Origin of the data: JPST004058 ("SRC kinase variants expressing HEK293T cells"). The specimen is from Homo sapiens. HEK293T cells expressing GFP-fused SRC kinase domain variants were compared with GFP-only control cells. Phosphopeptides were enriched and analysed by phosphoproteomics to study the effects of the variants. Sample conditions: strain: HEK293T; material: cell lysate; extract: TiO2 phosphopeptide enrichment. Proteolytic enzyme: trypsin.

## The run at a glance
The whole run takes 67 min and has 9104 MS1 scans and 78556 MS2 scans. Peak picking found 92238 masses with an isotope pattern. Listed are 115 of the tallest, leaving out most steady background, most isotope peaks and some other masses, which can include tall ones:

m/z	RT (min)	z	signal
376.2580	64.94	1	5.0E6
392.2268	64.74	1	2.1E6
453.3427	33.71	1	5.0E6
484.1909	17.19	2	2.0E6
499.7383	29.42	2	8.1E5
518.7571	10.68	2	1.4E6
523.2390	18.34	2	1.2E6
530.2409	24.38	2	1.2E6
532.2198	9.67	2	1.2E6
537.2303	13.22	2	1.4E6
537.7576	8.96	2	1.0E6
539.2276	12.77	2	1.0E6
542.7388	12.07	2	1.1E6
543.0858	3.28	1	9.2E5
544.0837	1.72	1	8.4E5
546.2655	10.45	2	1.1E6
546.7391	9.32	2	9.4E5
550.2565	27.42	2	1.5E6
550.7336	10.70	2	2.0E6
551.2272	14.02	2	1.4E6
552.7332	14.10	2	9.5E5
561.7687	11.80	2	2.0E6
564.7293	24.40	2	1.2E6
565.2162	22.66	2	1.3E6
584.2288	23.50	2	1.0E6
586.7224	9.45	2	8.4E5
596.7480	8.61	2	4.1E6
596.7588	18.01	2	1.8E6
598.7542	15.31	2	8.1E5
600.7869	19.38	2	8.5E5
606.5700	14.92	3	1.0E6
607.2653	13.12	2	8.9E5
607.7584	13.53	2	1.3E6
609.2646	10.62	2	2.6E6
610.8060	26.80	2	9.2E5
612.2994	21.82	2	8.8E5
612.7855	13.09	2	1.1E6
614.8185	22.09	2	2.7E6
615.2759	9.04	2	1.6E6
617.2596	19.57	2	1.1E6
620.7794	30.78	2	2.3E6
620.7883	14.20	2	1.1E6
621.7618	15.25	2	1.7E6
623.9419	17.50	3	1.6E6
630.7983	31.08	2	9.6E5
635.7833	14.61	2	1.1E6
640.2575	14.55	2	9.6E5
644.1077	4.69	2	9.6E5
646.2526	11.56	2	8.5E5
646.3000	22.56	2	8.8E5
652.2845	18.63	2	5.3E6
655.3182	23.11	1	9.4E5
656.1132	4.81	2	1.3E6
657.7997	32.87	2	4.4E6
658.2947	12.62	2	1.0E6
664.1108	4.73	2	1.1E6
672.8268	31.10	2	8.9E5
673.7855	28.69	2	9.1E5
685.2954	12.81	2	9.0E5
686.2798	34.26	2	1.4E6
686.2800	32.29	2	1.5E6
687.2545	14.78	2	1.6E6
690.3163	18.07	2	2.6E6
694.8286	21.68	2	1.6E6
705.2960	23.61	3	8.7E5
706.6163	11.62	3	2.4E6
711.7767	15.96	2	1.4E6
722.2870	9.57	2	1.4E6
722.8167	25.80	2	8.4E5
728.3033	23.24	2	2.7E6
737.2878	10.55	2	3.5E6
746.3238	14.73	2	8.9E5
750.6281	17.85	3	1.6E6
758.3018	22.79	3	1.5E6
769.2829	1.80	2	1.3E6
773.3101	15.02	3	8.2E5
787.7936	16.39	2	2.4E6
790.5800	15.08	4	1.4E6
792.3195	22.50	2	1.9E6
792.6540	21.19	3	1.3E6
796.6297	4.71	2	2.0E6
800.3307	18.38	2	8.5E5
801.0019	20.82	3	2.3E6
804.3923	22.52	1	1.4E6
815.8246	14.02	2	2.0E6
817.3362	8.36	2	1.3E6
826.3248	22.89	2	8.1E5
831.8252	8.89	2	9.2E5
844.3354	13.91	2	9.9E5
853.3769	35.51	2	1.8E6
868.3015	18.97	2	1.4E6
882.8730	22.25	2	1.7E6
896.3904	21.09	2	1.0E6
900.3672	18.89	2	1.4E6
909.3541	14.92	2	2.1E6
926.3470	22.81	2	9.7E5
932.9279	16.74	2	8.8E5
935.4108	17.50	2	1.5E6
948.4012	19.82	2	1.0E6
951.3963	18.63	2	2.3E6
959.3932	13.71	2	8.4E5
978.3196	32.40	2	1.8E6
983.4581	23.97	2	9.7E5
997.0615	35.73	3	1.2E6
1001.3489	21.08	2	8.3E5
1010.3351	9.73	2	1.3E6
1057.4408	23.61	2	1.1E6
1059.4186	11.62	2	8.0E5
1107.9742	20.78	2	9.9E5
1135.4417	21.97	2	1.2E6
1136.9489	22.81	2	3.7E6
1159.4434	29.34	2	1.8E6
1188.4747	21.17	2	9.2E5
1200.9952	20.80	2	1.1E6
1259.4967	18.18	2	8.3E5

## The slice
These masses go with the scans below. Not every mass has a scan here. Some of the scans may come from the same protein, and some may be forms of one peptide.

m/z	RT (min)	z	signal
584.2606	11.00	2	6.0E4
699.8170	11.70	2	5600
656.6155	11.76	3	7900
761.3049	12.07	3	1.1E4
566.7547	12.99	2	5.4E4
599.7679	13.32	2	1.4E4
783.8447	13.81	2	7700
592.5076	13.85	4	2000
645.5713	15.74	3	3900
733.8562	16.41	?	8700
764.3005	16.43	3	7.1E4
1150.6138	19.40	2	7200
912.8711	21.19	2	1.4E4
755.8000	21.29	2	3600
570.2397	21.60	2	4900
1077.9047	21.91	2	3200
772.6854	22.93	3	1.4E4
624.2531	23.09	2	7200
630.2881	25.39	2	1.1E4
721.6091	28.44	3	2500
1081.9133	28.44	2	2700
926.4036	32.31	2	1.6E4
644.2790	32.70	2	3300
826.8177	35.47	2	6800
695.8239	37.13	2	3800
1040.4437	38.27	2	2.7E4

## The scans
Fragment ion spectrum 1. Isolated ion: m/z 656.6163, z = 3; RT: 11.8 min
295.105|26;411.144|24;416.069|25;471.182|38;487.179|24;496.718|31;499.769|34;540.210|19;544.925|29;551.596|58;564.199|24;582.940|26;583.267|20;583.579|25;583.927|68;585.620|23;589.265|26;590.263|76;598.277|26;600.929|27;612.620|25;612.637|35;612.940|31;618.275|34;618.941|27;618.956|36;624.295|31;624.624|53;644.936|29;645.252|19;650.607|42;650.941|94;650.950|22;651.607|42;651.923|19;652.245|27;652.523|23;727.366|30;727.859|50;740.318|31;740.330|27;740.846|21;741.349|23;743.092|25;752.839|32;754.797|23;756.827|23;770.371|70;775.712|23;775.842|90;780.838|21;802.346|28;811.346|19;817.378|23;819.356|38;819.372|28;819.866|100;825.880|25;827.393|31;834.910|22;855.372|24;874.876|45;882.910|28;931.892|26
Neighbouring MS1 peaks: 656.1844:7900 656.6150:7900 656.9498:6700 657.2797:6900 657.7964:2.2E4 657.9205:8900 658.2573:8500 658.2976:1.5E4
Candidate sequences:
- DSQSAS[+79.9663]GEERPPEADGKK: 0.60
Protein: Protein PRRC2A (PRRC2A, P48634), if the peptide is right
Annotation: [(471.182, "b5-H2O"), (564.199, "b10 2+"), (589.265, "y16 3+"), (618.275, "y17 3+"), (650.607, "p-H2O 3+"), (650.941, "p-NH3 3+"), (652.245, "b12-H2O 2+"), (727.366, "y7-NH3"), (740.330, "y13 2+"), (770.371, "y15-H3PO4 2+"), (775.842, "y14 2+"), (819.356, "y15 2+"), (874.876, "y16-NH3 2+")]

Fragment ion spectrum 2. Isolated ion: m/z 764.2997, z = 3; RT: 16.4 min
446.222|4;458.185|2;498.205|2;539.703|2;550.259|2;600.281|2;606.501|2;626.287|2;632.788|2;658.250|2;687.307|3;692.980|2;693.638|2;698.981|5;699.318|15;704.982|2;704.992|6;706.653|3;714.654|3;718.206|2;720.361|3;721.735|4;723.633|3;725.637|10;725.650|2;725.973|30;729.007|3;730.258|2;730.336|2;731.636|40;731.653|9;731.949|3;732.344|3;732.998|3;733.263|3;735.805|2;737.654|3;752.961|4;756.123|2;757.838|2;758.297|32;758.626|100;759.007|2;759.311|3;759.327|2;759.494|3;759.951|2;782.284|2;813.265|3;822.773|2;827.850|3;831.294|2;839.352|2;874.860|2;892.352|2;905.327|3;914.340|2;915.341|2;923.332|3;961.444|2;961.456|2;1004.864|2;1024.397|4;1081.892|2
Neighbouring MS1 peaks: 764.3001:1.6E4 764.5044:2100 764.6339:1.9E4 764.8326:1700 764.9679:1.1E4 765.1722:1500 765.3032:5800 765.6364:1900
Candidate sequences:
- QRGS[+79.9663]ETGS[+79.9663]ETHESDLAPSDK: 0.45
- QRGS[+79.9663]ET[+79.9663]GSETHESDLAPSDK: 0.15
- QRGSET[+79.9663]GS[+79.9663]ETHESDLAPSDK: 0.10
- QRGS[+79.9663]ETGSET[+79.9663]HESDLAPSDK: 0.10
Protein: Protein PRRC2A (PRRC2A, P48634), if the peptide is right
Annotation under the best match: [(446.222, "y4"), (600.281, "y11 2+"), (699.318, "y13-H3PO4 2+"), (721.735, "b12-NH3 2+"), (730.258, "b12 2+"), (731.636, "p-H3PO4 3+"), (758.297, "p-H2O 3+"), (758.626, "p-NH3 3+"), (782.284, "b14-H3PO4 2+"), (822.773, "b14-NH3 2+"), (831.294, "b14 2+"), (914.340, "b16-H2O 2+"), (923.332, "b16 2+"), (961.444, "y9")]

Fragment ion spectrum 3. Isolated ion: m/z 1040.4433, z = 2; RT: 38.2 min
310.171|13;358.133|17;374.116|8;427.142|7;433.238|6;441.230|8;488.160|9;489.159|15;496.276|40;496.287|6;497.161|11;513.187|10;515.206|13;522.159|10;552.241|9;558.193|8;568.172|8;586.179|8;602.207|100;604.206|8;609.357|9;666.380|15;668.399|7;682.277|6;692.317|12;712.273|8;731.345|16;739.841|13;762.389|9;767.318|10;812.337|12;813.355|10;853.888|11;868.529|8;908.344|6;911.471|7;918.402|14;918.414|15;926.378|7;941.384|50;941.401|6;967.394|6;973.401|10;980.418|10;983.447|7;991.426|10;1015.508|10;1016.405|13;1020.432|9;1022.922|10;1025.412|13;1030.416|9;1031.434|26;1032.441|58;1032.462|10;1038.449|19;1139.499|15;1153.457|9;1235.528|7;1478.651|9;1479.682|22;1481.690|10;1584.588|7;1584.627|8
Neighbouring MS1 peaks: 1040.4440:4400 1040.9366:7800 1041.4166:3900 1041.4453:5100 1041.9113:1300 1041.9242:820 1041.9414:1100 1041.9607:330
Candidate sequences:
- DEENNPLETEY[+79.9663]GLSVYK: 0.99
Protein: DNA replication licensing factor MCM3 (MCM3, P25205)
Annotation: [(310.171, "y2"), (358.133, "int. ENN"), (374.116, "b3"), (441.230, "int. PLET"), (488.160, "b4"), (496.276, "y4"), (602.207, "b5"), (609.357, "y5"), (666.380, "y6"), (739.841, "y12 2+"), (812.337, "b7"), (853.888, "y14 2+"), (918.414, "y15 2+"), (941.384, "b8"), (1020.432, "y8-H2O"), (1025.412, "b9-NH3"), (1031.434, "p-H2O 2+"), (1038.449, "y8"), (1139.499, "y9"), (1153.457, "b10-H2O"), (1584.627, "b13")]

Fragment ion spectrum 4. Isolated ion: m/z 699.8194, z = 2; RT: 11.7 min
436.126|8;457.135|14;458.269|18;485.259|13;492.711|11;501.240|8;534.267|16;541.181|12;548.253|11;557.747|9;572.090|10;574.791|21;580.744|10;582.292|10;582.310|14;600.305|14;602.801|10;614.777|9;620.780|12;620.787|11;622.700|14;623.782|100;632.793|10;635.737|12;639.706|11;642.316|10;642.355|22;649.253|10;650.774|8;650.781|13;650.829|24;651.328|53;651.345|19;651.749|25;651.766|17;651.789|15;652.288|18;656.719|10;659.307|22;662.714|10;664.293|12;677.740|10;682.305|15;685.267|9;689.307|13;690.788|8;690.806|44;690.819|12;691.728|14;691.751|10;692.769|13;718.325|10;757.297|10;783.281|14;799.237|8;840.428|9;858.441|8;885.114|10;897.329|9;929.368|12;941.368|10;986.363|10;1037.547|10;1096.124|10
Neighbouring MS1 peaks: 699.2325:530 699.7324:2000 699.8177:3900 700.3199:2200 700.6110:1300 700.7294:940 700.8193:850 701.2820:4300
Candidate sequences:
- ASSSKES[+79.9663]PSPSVR: 0.55
- ASSS[+79.9663]KESPSPSVR: 0.20
- ASS[+79.9663]SKESPSPSVR: 0.10
Protein: Coiled-coil and C2 domain-containing protein 1B (CC2D1B, Q5T0F9)
Annotation under the best match: [(458.269, "y4"), (620.780, "y11 2+"), (642.355, "y6"), (650.829, "p-H3PO4 2+"), (659.307, "b7-H3PO4"), (664.293, "y12 2+"), (690.806, "p-H2O 2+"), (840.428, "y8-H3PO4"), (941.368, "b9")]

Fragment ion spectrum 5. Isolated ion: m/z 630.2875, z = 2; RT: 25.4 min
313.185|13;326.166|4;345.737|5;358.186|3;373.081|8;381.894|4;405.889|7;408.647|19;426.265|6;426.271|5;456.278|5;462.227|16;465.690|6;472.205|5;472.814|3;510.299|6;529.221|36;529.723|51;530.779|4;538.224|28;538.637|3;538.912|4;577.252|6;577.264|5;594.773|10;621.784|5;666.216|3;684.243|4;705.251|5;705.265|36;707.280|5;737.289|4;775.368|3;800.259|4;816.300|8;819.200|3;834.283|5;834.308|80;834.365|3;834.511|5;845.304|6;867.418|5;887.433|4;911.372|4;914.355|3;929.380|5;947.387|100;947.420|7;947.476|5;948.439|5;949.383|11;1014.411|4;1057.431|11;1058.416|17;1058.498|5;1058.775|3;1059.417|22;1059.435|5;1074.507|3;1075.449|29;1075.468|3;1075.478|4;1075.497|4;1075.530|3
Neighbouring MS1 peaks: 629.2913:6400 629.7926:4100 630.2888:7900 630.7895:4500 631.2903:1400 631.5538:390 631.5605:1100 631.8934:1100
Candidate sequences:
- AIQLEY[+79.9663]SEAR: 0.99
Protein: 26S proteasome non-ATPase regulatory subunit 3 (PSMD3, O43242)
Annotation: [(313.185, "b3"), (373.081, "int. EY[+79.9663]"), (408.647, "y6-H2O 2+"), (426.271, "b4"), (462.227, "y4"), (465.690, "y7-NH3 2+"), (529.221, "y8-H2O 2+"), (529.723, "y8-NH3 2+"), (538.224, "y8 2+"), (594.773, "y9 2+"), (621.784, "p-NH3 2+"), (705.265, "y5"), (816.300, "y6-H2O"), (834.308, "y6"), (929.380, "y7-H2O"), (947.387, "y7"), (1014.411, "b8"), (1057.431, "y8-H2O"), (1058.416, "y8-NH3"), (1059.417, "y8-NH3 isotope"), (1075.449, "y8")]

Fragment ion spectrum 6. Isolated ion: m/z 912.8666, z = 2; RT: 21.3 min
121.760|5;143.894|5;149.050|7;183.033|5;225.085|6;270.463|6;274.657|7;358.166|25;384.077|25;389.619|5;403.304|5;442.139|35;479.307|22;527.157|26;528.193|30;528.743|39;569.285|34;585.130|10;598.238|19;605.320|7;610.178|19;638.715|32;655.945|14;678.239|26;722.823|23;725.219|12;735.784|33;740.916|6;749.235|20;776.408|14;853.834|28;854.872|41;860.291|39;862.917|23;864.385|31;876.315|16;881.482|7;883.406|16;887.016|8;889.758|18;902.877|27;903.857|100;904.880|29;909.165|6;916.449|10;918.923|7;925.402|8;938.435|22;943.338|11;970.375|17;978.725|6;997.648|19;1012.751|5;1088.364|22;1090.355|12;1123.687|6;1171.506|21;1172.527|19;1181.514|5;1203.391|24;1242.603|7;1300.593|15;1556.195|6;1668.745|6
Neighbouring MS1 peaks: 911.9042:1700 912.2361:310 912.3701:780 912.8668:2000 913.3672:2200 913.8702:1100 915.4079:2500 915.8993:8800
Candidate sequences:
- QTQS[+79.9663]ESSNYDSELEK: 0.85
Protein: Transcriptional regulator ATRX (ATRX, P46100)
Annotation: [(358.166, "b3"), (605.320, "y5"), (883.406, "y7"), (903.857, "p-H2O 2+"), (1088.364, "b9-NH3"), (1171.506, "y10"), (1203.391, "b10-NH3")]

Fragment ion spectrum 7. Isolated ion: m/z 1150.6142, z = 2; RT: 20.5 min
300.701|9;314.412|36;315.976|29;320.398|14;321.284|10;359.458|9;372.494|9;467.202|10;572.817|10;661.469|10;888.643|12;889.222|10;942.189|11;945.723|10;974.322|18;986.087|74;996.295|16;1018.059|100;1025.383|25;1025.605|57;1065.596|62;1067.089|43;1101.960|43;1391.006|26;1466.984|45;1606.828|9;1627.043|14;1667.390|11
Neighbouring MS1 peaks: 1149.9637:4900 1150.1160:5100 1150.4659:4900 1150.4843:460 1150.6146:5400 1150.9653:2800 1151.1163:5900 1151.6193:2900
Candidate sequences: unidentified

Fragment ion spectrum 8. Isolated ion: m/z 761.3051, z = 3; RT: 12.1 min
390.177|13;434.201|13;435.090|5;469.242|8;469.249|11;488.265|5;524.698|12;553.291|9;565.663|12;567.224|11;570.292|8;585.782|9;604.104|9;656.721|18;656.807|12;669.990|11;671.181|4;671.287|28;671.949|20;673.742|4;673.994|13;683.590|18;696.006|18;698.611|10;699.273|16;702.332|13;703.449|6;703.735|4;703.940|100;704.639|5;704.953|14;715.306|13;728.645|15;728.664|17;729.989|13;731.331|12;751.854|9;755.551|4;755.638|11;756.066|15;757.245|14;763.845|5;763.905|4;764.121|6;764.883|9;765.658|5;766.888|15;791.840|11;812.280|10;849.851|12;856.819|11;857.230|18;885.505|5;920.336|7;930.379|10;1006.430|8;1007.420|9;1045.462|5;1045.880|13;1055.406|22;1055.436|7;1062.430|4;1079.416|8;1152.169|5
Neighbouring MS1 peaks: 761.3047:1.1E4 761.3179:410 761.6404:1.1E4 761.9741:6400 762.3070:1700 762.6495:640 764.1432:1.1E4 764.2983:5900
Candidate sequences:
- ATPAQTPRS[+79.9663]EDARSS[+79.9663]PS[+79.9663]QR: 0.55
- ATPAQTPRS[+79.9663]EDARS[+79.9663]SPS[+79.9663]QR: 0.10
Protein: DNA replication licensing factor MCM4 (MCM4, P33991), if the peptide is right
Annotation under the best match: [(469.242, "b5"), (469.249, "y4-H3PO4"), (524.698, "y8 2+"), (567.224, "y4"), (570.292, "b6"), (728.645, "p-H3PO4 3+"), (731.331, "b13 2+"), (755.638, "p-NH3 3+"), (856.819, "y13 2+"), (1006.430, "y17-H3PO4 2+"), (1045.880, "b18-NH3 2+"), (1055.406, "y17 2+")]

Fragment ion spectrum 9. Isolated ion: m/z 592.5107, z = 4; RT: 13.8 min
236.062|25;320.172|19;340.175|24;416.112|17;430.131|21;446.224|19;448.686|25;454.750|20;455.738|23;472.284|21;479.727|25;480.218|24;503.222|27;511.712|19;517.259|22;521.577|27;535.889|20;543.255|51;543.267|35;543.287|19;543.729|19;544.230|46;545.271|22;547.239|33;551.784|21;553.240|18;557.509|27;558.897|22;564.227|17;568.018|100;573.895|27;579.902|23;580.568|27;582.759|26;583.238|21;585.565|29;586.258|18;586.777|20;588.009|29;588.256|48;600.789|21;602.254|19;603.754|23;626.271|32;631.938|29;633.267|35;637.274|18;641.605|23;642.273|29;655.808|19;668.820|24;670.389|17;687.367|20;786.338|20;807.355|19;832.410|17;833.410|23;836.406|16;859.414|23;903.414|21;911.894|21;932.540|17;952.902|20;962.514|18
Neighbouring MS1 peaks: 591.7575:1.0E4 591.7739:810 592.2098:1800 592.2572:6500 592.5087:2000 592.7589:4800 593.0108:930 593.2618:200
Candidate sequences:
- RQRGSETGS[+79.9663]ETHESDLAPSDK: 0.20
- RQRGS[+79.9663]ETGSETHESDLAPSDK: 0.15
- RQRGSETGSET[+79.9663]HESDLAPSDK: 0.10
- RQRGSET[+79.9663]GSETHESDLAPSDK: 0.10
Protein: Protein PRRC2A (PRRC2A, P48634), if the peptide is right
Annotation under the best match: [(446.224, "y4"), (511.712, "b9-NH3 2+"), (517.259, "y5"), (568.018, "p-H3PO4 4+"), (579.902, "b15 3+"), (588.009, "p-H2O 4+"), (588.256, "p-NH3 4+"), (626.271, "b11-H2O 2+"), (655.808, "y12-H2O 2+"), (832.410, "y8"), (952.902, "b17-NH3 2+")]

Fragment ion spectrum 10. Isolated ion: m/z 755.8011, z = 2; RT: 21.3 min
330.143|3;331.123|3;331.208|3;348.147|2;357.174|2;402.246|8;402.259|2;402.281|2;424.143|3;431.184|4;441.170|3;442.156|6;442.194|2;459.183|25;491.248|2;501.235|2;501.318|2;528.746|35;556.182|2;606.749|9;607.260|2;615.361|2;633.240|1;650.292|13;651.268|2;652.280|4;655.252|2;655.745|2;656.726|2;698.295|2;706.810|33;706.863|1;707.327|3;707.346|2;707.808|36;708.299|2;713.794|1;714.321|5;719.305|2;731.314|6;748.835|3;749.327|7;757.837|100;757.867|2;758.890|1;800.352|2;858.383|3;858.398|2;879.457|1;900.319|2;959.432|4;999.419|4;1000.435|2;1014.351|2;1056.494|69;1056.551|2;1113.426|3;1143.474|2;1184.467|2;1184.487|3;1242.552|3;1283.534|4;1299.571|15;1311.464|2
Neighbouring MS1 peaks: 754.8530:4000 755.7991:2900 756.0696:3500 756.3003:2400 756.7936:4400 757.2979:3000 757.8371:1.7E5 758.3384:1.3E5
Candidate sequences:
- SLS[+79.9663]SGSNFC[+57.0215]SEQK: 0.80
- SLSS[+79.9663]GSNFC[+57.0215]SEQK: 0.05
Protein: Methyl-CpG-binding domain protein 4 (MBD4, O95243)
Annotation under the best match: [(357.174, "b4-H3PO4"), (491.248, "y4"), (501.235, "b6-H3PO4"), (606.749, "y11-H3PO4 2+"), (651.268, "y5"), (655.745, "y11 2+"), (706.810, "p-H3PO4 2+"), (999.419, "y8"), (1143.474, "y10")]

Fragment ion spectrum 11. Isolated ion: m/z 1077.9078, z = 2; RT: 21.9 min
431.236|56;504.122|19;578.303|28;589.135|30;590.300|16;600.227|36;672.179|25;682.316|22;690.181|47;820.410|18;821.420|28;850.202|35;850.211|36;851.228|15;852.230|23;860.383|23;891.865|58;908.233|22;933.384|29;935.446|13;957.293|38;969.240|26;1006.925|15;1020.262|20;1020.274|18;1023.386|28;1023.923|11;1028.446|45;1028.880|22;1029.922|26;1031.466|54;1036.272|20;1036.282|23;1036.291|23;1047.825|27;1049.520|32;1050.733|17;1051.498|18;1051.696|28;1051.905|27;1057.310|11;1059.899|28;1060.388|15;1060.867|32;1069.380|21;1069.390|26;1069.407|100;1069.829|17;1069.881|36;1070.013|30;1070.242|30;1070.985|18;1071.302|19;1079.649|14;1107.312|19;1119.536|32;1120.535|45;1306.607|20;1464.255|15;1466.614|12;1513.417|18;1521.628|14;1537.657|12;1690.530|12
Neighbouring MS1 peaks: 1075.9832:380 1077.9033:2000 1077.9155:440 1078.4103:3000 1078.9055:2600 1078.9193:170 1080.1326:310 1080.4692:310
Candidate sequences:
- EY[+79.9663]MDAC[+57.0215]GEANNQNFQQR: 0.99
Protein: Zinc finger CCHC domain-containing protein 8 (ZCCHC8, Q6NZY4)
Annotation: [(431.236, "y3"), (504.122, "b3"), (578.303, "y4"), (672.179, "b5-H2O"), (690.181, "b5"), (820.410, "y6"), (850.211, "b6"), (891.865, "y15 2+"), (1031.466, "y8-NH3"), (1036.282, "b8"), (1069.390, "p-NH3 2+"), (1107.312, "b9"), (1119.536, "y9"), (1120.535, "y9 isotope")]

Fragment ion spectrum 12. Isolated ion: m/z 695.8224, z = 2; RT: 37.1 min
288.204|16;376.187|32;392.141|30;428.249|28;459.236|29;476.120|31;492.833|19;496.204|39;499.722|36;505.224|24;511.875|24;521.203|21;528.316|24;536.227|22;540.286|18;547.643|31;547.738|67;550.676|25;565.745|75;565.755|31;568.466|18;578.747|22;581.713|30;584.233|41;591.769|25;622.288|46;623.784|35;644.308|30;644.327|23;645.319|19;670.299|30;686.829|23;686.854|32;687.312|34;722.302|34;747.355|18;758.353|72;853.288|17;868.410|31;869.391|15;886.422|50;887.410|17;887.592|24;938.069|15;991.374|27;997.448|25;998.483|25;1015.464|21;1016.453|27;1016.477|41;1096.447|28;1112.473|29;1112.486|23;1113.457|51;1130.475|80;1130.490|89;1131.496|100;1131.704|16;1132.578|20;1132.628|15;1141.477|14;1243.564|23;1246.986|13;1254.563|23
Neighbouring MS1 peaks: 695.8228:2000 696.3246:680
Candidate sequences:
- FIDEQNY[+79.9663]ILR: 0.99
Protein: PAX-interacting protein 1 (PAXIP1, Q6ZW49)
Annotation: [(288.204, "y2"), (376.187, "b3"), (499.722, "y7-NH3 2+"), (505.224, "b4"), (565.745, "y8 2+"), (622.288, "y9 2+"), (644.308, "y4"), (686.829, "p-H2O 2+"), (687.312, "p-NH3 2+"), (758.353, "y5"), (869.391, "y6-NH3"), (886.422, "y6"), (997.448, "y7-H2O"), (1015.464, "y7"), (1112.473, "y8-H2O"), (1113.457, "y8-NH3"), (1130.490, "y8"), (1131.496, "y8 isotope"), (1243.564, "y9")]

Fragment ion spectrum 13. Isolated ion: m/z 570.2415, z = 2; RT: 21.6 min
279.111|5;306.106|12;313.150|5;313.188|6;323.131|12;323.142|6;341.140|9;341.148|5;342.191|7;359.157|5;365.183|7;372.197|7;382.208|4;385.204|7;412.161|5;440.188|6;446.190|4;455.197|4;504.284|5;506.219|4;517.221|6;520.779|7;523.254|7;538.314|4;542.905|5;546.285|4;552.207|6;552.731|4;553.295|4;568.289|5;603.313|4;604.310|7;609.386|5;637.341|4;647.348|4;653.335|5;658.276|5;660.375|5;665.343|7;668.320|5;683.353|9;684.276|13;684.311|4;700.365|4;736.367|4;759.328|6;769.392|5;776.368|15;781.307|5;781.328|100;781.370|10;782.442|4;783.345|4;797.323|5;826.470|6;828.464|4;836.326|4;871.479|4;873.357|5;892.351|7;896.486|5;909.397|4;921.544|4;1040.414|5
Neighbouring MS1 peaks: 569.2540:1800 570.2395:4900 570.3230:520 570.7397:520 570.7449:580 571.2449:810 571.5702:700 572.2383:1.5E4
Candidate sequences:
- ETQPWSS[+79.9663]PK: 0.95
Protein: Neurofibromin (NF1, P21359)
Annotation: [(313.188, "y3-H3PO4"), (341.148, "b3-H2O"), (359.157, "b3"), (446.190, "y7-H2O 2+"), (455.197, "y7 2+"), (683.353, "y6-H3PO4"), (684.276, "y5"), (781.328, "y6")]

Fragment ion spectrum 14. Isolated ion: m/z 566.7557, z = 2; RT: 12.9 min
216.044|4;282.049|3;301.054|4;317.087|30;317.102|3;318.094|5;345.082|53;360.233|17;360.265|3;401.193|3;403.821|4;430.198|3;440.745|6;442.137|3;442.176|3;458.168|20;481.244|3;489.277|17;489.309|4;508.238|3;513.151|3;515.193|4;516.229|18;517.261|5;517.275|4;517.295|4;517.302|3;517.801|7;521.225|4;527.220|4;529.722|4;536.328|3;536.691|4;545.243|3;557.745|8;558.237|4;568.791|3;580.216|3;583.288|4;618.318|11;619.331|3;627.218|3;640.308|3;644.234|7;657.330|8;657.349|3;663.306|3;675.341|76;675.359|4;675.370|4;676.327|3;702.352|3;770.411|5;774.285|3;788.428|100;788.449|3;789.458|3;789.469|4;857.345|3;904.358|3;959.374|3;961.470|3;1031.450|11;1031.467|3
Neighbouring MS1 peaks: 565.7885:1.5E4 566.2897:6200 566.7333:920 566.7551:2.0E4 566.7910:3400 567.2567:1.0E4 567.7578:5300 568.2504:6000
Candidate sequences:
- TY[+79.9663]LGEEGKR: 0.99
Protein: N-terminal Xaa-Pro-Lys N-methyltransferase 1 (NTMT1, Q9BV86)
Annotation: [(317.087, "a2"), (345.082, "b2"), (360.233, "y3"), (458.168, "b3"), (489.277, "y4"), (515.193, "b4"), (516.229, "y8 2+"), (557.745, "p-H2O 2+"), (558.237, "p-NH3 2+"), (618.318, "y5"), (644.234, "b5"), (657.330, "y6-H2O"), (675.341, "y6"), (770.411, "y7-H2O"), (788.428, "y7"), (1031.450, "y8")]

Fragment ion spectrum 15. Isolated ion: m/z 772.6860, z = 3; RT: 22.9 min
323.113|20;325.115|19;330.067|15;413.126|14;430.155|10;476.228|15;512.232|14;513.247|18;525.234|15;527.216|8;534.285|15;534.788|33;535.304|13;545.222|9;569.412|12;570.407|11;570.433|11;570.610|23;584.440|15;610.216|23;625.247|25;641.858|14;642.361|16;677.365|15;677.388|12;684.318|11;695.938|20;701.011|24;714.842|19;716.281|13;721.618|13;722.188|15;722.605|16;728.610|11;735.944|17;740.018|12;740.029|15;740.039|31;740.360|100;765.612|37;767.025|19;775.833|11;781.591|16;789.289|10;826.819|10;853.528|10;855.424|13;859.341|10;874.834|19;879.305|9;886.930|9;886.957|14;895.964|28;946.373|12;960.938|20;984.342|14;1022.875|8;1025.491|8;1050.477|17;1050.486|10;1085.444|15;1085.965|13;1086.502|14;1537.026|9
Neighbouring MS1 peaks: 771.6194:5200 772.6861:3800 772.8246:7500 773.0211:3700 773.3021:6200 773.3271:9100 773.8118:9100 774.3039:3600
Candidate sequences:
- SESGSPSAGGHS[+79.9663]KPPHS[+79.9663]PLVLK: 0.25
- SESGS[+79.9663]PSAGGHSKPPHS[+79.9663]PLVLK: 0.20
- SESGSPS[+79.9663]AGGHSKPPHS[+79.9663]PLVLK: 0.10
Protein: Myc proto-oncogene protein (MYC, P01106), if the peptide is right
Annotation under the best match: [(430.155, "b5-H2O"), (527.216, "b6-H2O"), (534.285, "y9 2+"), (545.222, "b6"), (569.412, "y5"), (625.247, "b13 2+"), (740.029, "p-H3PO4 3+"), (767.025, "p-NH3 3+"), (1050.486, "y20 2+")]

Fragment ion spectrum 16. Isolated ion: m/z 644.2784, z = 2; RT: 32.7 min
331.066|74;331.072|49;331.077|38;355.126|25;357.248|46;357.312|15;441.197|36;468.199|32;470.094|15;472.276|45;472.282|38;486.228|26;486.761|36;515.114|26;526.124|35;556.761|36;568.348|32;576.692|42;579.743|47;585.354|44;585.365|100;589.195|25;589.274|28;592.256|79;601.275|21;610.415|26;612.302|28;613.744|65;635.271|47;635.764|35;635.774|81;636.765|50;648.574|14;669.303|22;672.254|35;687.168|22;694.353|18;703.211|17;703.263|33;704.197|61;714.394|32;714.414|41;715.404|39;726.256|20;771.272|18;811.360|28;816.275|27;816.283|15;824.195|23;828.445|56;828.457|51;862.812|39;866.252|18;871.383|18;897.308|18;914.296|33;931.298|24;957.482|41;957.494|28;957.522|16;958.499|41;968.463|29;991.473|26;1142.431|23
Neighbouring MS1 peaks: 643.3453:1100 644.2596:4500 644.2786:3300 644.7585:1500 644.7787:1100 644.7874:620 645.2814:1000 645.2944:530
Candidate sequences:
- SY[+79.9663]ENELDPLK: 0.80
- S[+79.9663]YENELDPLK: 0.15
Protein: DNA repair protein RAD50 (RAD50, Q92878)
Annotation under the best match: [(331.072, "b2"), (357.248, "y3"), (472.276, "y4"), (585.365, "y5"), (592.256, "y9-NH3 2+"), (635.271, "p-H2O 2+"), (635.764, "p-NH3 2+"), (703.211, "b5"), (714.394, "y6"), (816.283, "b6"), (828.445, "y7"), (914.296, "b7-NH3"), (931.298, "b7"), (957.494, "y8")]

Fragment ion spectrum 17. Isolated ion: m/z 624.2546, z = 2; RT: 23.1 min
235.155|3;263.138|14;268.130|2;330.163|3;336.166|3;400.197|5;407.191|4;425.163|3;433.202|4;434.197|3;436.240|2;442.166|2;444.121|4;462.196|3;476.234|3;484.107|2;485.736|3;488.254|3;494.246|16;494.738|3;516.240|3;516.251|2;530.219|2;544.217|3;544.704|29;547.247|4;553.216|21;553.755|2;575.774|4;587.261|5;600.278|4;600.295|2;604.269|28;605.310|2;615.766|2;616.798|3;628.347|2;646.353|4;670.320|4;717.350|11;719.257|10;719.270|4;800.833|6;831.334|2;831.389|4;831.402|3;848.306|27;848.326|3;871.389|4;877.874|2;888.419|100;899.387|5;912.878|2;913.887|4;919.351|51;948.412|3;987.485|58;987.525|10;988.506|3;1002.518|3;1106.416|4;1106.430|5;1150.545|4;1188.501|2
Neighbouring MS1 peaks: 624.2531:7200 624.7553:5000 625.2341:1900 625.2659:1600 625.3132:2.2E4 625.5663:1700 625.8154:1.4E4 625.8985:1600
Candidate sequences:
- AAWAEY[+79.9663]EAEK: 0.99
Protein: Transcriptional regulator ATRX (ATRX, P46100)
Annotation: [(330.163, "y3-NH3"), (400.197, "b4"), (476.234, "y4"), (544.217, "y8-H2O 2+"), (544.704, "y8-NH3 2+"), (553.216, "y8 2+"), (719.270, "y5"), (848.306, "y6"), (919.351, "y7")]

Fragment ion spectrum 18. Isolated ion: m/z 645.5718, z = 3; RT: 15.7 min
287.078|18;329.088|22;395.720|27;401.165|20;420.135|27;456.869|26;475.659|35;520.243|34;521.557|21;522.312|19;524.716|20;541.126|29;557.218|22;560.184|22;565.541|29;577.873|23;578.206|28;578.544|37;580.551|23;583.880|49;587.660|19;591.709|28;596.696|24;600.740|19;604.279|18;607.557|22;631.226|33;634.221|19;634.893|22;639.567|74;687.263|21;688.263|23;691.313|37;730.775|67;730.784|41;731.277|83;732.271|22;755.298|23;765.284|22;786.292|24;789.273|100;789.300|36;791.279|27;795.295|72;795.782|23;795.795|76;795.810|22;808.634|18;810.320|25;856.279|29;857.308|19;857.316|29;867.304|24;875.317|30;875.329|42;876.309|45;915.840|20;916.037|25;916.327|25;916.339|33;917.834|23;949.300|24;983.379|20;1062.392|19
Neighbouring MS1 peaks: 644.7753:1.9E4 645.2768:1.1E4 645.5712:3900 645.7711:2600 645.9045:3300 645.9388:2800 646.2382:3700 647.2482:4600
Candidate sequences:
- NAC[+57.0215]ESSSHIC[+57.0215]PY[+79.9663]C[+57.0215]NR: 0.99
Protein: PR domain zinc finger protein 2 (PRDM2, Q13029)
Annotation: [(329.088, "b3-NH3"), (583.880, "y13 3+"), (591.709, "y8-NH3 2+"), (607.557, "y14 3+"), (631.226, "b6-H2O"), (639.567, "p-H2O 3+"), (687.263, "y10 2+"), (730.775, "y11 2+"), (731.277, "y11 2+ isotope"), (786.292, "y12-H2O 2+"), (789.273, "y5"), (795.295, "y12 2+"), (795.795, "y12 2+ isotope"), (856.279, "b8-NH3"), (875.317, "y13 2+"), (949.300, "y6"), (1062.392, "y7")]

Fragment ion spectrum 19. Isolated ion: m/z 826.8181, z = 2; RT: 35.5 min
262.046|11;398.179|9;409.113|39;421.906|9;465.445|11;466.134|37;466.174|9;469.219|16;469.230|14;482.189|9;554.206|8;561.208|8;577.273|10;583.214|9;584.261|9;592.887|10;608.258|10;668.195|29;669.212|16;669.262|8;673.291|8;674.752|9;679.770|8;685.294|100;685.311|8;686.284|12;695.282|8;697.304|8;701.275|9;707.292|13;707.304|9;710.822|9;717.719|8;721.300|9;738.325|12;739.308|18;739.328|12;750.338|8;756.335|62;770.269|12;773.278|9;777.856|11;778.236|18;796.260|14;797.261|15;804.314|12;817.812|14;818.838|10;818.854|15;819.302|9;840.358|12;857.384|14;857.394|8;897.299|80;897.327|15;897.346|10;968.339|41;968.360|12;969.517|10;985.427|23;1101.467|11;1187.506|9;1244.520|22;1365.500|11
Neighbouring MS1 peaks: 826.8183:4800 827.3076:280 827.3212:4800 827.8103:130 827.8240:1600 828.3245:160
Candidate sequences:
- SEAPNWATQDSGFY[+79.9663]: 0.99
Protein: Eukaryotic translation initiation factor 3 subunit E (EIF3E, P60228)
Annotation: [(262.046, "y1"), (398.179, "int. PNW"), (409.113, "y2"), (466.134, "y3"), (469.219, "int. APNW"), (482.189, "b5-NH3"), (668.195, "y5"), (685.294, "b6"), (738.325, "b7-H2O"), (739.308, "b7-NH3"), (756.335, "b7"), (778.236, "y6-H2O"), (796.260, "y6"), (817.812, "p-H2O 2+"), (840.358, "b8-NH3"), (857.384, "b8"), (897.299, "y7"), (968.339, "y8"), (985.427, "b9"), (1187.506, "b11"), (1244.520, "b12"), (1365.500, "y11")]

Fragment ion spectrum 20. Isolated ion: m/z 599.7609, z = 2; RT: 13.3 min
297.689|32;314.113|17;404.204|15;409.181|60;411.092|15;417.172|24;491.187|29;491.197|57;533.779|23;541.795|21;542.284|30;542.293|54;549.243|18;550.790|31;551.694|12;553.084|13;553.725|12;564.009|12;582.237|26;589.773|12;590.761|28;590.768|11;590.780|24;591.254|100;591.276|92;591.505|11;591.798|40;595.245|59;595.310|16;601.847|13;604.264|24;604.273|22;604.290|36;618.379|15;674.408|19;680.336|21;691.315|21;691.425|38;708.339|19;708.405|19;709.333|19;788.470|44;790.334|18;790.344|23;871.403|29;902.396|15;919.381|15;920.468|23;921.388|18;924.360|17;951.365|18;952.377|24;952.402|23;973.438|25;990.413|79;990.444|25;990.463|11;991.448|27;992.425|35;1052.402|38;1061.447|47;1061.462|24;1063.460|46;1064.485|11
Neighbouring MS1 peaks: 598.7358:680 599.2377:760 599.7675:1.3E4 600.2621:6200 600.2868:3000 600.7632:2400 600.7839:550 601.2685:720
Candidate sequences:
- HAAEGEIY[+79.9663]TK: 0.99
Protein: Exocyst complex component 6 (EXOC6, Q8TAG9)
Annotation: [(409.181, "b4"), (491.187, "y3"), (590.761, "p-H2O 2+"), (591.254, "p-NH3 2+"), (595.245, "b6"), (604.273, "y4"), (680.336, "a7"), (708.339, "b7"), (790.334, "y6"), (919.381, "y7"), (951.365, "b8"), (990.413, "y8"), (1052.402, "b9"), (1061.462, "y9")]

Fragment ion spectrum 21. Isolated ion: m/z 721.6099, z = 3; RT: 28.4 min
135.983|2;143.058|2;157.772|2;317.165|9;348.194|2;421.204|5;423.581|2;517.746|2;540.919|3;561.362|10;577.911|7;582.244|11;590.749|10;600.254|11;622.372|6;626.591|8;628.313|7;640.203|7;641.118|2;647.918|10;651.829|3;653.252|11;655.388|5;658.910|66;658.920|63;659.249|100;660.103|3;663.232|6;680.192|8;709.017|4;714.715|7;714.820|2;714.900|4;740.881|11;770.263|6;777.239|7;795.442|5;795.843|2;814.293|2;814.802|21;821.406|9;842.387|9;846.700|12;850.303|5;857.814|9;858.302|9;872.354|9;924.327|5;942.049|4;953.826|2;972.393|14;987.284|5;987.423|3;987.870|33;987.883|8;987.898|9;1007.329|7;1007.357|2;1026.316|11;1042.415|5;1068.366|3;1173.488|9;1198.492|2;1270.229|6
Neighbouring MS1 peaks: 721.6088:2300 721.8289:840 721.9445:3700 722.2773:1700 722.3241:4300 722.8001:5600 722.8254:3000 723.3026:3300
Candidate sequences:
- STPYSAY[+79.9663]DPETY[+79.9663]TGHWK: 0.90
Protein: tRNA (uracil-5-)-methyltransferase homolog A (TRMT2A, Q8IZ69)
Annotation: [(590.749, "y9-H2O 2+"), (628.313, "y5"), (658.920, "y15 3+"), (659.249, "y15 3+ isotope"), (770.263, "y11-NH3 2+"), (814.293, "y12 2+"), (850.303, "b7"), (857.814, "y13 2+"), (972.393, "y7"), (987.870, "y15 2+"), (1198.492, "y9")]

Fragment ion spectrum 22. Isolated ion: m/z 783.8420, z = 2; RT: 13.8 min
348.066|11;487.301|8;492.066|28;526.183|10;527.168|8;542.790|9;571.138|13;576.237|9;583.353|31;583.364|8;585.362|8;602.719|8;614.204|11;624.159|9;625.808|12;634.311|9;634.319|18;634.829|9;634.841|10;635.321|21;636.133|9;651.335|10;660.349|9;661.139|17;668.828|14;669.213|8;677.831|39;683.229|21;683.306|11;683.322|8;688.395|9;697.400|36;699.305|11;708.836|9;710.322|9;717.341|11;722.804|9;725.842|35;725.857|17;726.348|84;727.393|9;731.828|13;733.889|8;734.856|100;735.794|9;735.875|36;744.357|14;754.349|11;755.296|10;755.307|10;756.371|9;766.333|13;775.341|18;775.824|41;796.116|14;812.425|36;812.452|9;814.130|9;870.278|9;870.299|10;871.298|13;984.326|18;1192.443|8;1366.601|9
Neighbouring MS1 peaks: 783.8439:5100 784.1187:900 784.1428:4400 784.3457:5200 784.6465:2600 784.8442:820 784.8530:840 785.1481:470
Candidate sequences:
- NSSDS[+79.9663]AIDNPKPNK: 0.45
- NSS[+79.9663]DSAIDNPKPNK: 0.40
Protein: Transcriptional regulator ATRX (ATRX, P46100)
Annotation under the best match: [(571.138, "b5"), (583.353, "y5"), (624.159, "b6-H2O"), (634.319, "y12-H3PO4 2+"), (677.831, "y13-H3PO4 2+"), (683.306, "y12 2+"), (697.400, "y6"), (734.856, "p-H3PO4 2+"), (775.341, "p-NH3 2+"), (812.425, "y7"), (870.278, "b8"), (984.326, "b9"), (1192.443, "b11-NH3")]

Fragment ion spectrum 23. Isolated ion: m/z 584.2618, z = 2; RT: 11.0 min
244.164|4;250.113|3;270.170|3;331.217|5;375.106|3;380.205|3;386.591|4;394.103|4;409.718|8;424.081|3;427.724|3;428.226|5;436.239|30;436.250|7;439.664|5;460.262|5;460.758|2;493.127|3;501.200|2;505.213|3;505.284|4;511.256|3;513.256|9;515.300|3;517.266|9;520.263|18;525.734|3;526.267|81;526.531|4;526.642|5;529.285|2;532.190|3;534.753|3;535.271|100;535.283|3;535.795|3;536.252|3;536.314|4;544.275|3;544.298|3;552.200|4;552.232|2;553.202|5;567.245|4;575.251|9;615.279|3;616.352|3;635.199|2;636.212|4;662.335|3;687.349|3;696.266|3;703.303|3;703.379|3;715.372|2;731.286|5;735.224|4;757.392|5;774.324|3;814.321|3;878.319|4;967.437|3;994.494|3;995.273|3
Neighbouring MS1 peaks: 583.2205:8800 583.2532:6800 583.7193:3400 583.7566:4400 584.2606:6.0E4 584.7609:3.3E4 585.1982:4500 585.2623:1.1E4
Candidate sequences:
- [+42.0106]-SS[+79.9663]PASTPSRR: 0.65
- [+42.0106]-S[+79.9663]SPASTPSRR: 0.35
Protein: DNA replication licensing factor MCM4 (MCM4, P33991)
Annotation under the best match: [(331.217, "y2"), (394.103, "b3"), (427.724, "y8-NH3 2+"), (436.239, "y8 2+"), (515.300, "y4"), (535.271, "p-H3PO4 2+"), (575.251, "p-H2O 2+"), (616.352, "y5"), (635.199, "b6-H2O"), (703.379, "y6"), (757.392, "y7-NH3")]

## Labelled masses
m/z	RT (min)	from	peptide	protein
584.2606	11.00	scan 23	[+42.0106]-SS[+79.9663]PASTPSRR (site uncertain)	MCM4
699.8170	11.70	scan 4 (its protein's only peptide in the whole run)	ASSSKES[+79.9663]PSPSVR (site uncertain)	CC2D1B (rests on one peptide)
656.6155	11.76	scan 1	DSQSAS[+79.9663]GEERPPEADGKK (uncertain)	PRRC2A, if the peptide is right
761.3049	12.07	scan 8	ATPAQTPRS[+79.9663]EDARSS[+79.9663]PS[+79.9663]QR (uncertain)	MCM4, if the peptide is right
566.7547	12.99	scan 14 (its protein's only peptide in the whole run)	TY[+79.9663]LGEEGKR	NTMT1 (rests on one peptide)
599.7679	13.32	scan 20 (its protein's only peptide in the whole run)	HAAEGEIY[+79.9663]TK	EXOC6 (rests on one peptide)
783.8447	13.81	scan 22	NSSDS[+79.9663]AIDNPKPNK (site uncertain)	ATRX
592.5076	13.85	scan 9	RQRGSETGS[+79.9663]ETHESDLAPSDK (only a guess)	PRRC2A, if the peptide is right
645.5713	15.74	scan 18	NAC[+57.0215]ESSSHIC[+57.0215]PY[+79.9663]C[+57.0215]NR	PRDM2
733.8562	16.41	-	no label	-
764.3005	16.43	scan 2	QRGS[+79.9663]ETGS[+79.9663]ETHESDLAPSDK (only a guess)	PRRC2A, if the peptide is right
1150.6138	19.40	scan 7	no label	-
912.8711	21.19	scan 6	QTQS[+79.9663]ESSNYDSELEK	ATRX
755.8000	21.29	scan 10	SLS[+79.9663]SGSNFC[+57.0215]SEQK (site uncertain)	MBD4
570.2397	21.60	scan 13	ETQPWSS[+79.9663]PK	NF1
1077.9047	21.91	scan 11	EY[+79.9663]MDAC[+57.0215]GEANNQNFQQR	ZCCHC8
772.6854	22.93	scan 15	SESGSPSAGGHS[+79.9663]KPPHS[+79.9663]PLVLK (only a guess)	MYC, if the peptide is right
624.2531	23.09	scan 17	AAWAEY[+79.9663]EAEK	ATRX
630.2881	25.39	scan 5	AIQLEY[+79.9663]SEAR	PSMD3
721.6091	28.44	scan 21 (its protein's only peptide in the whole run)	STPYSAY[+79.9663]DPETY[+79.9663]TGHWK	TRMT2A (rests on one peptide)
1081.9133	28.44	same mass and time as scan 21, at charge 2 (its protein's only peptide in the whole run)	STPYSAY[+79.9663]DPETY[+79.9663]TGHWK	TRMT2A (rests on one peptide)
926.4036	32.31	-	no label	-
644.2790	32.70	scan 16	SY[+79.9663]ENELDPLK (site uncertain)	RAD50
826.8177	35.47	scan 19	SEAPNWATQDSGFY[+79.9663]	EIF3E
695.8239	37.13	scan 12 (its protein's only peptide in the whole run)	FIDEQNY[+79.9663]ILR	PAXIP1 (rests on one peptide)
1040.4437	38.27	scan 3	DEENNPLETEY[+79.9663]GLSVYK	MCM3

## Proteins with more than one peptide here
- Scans 6, 17 and 22: 3 peptides of Transcriptional regulator ATRX (ATRX, P46100). These scans cover residues 702-715, 809-823 and 2273-2282 of its 2492 residues.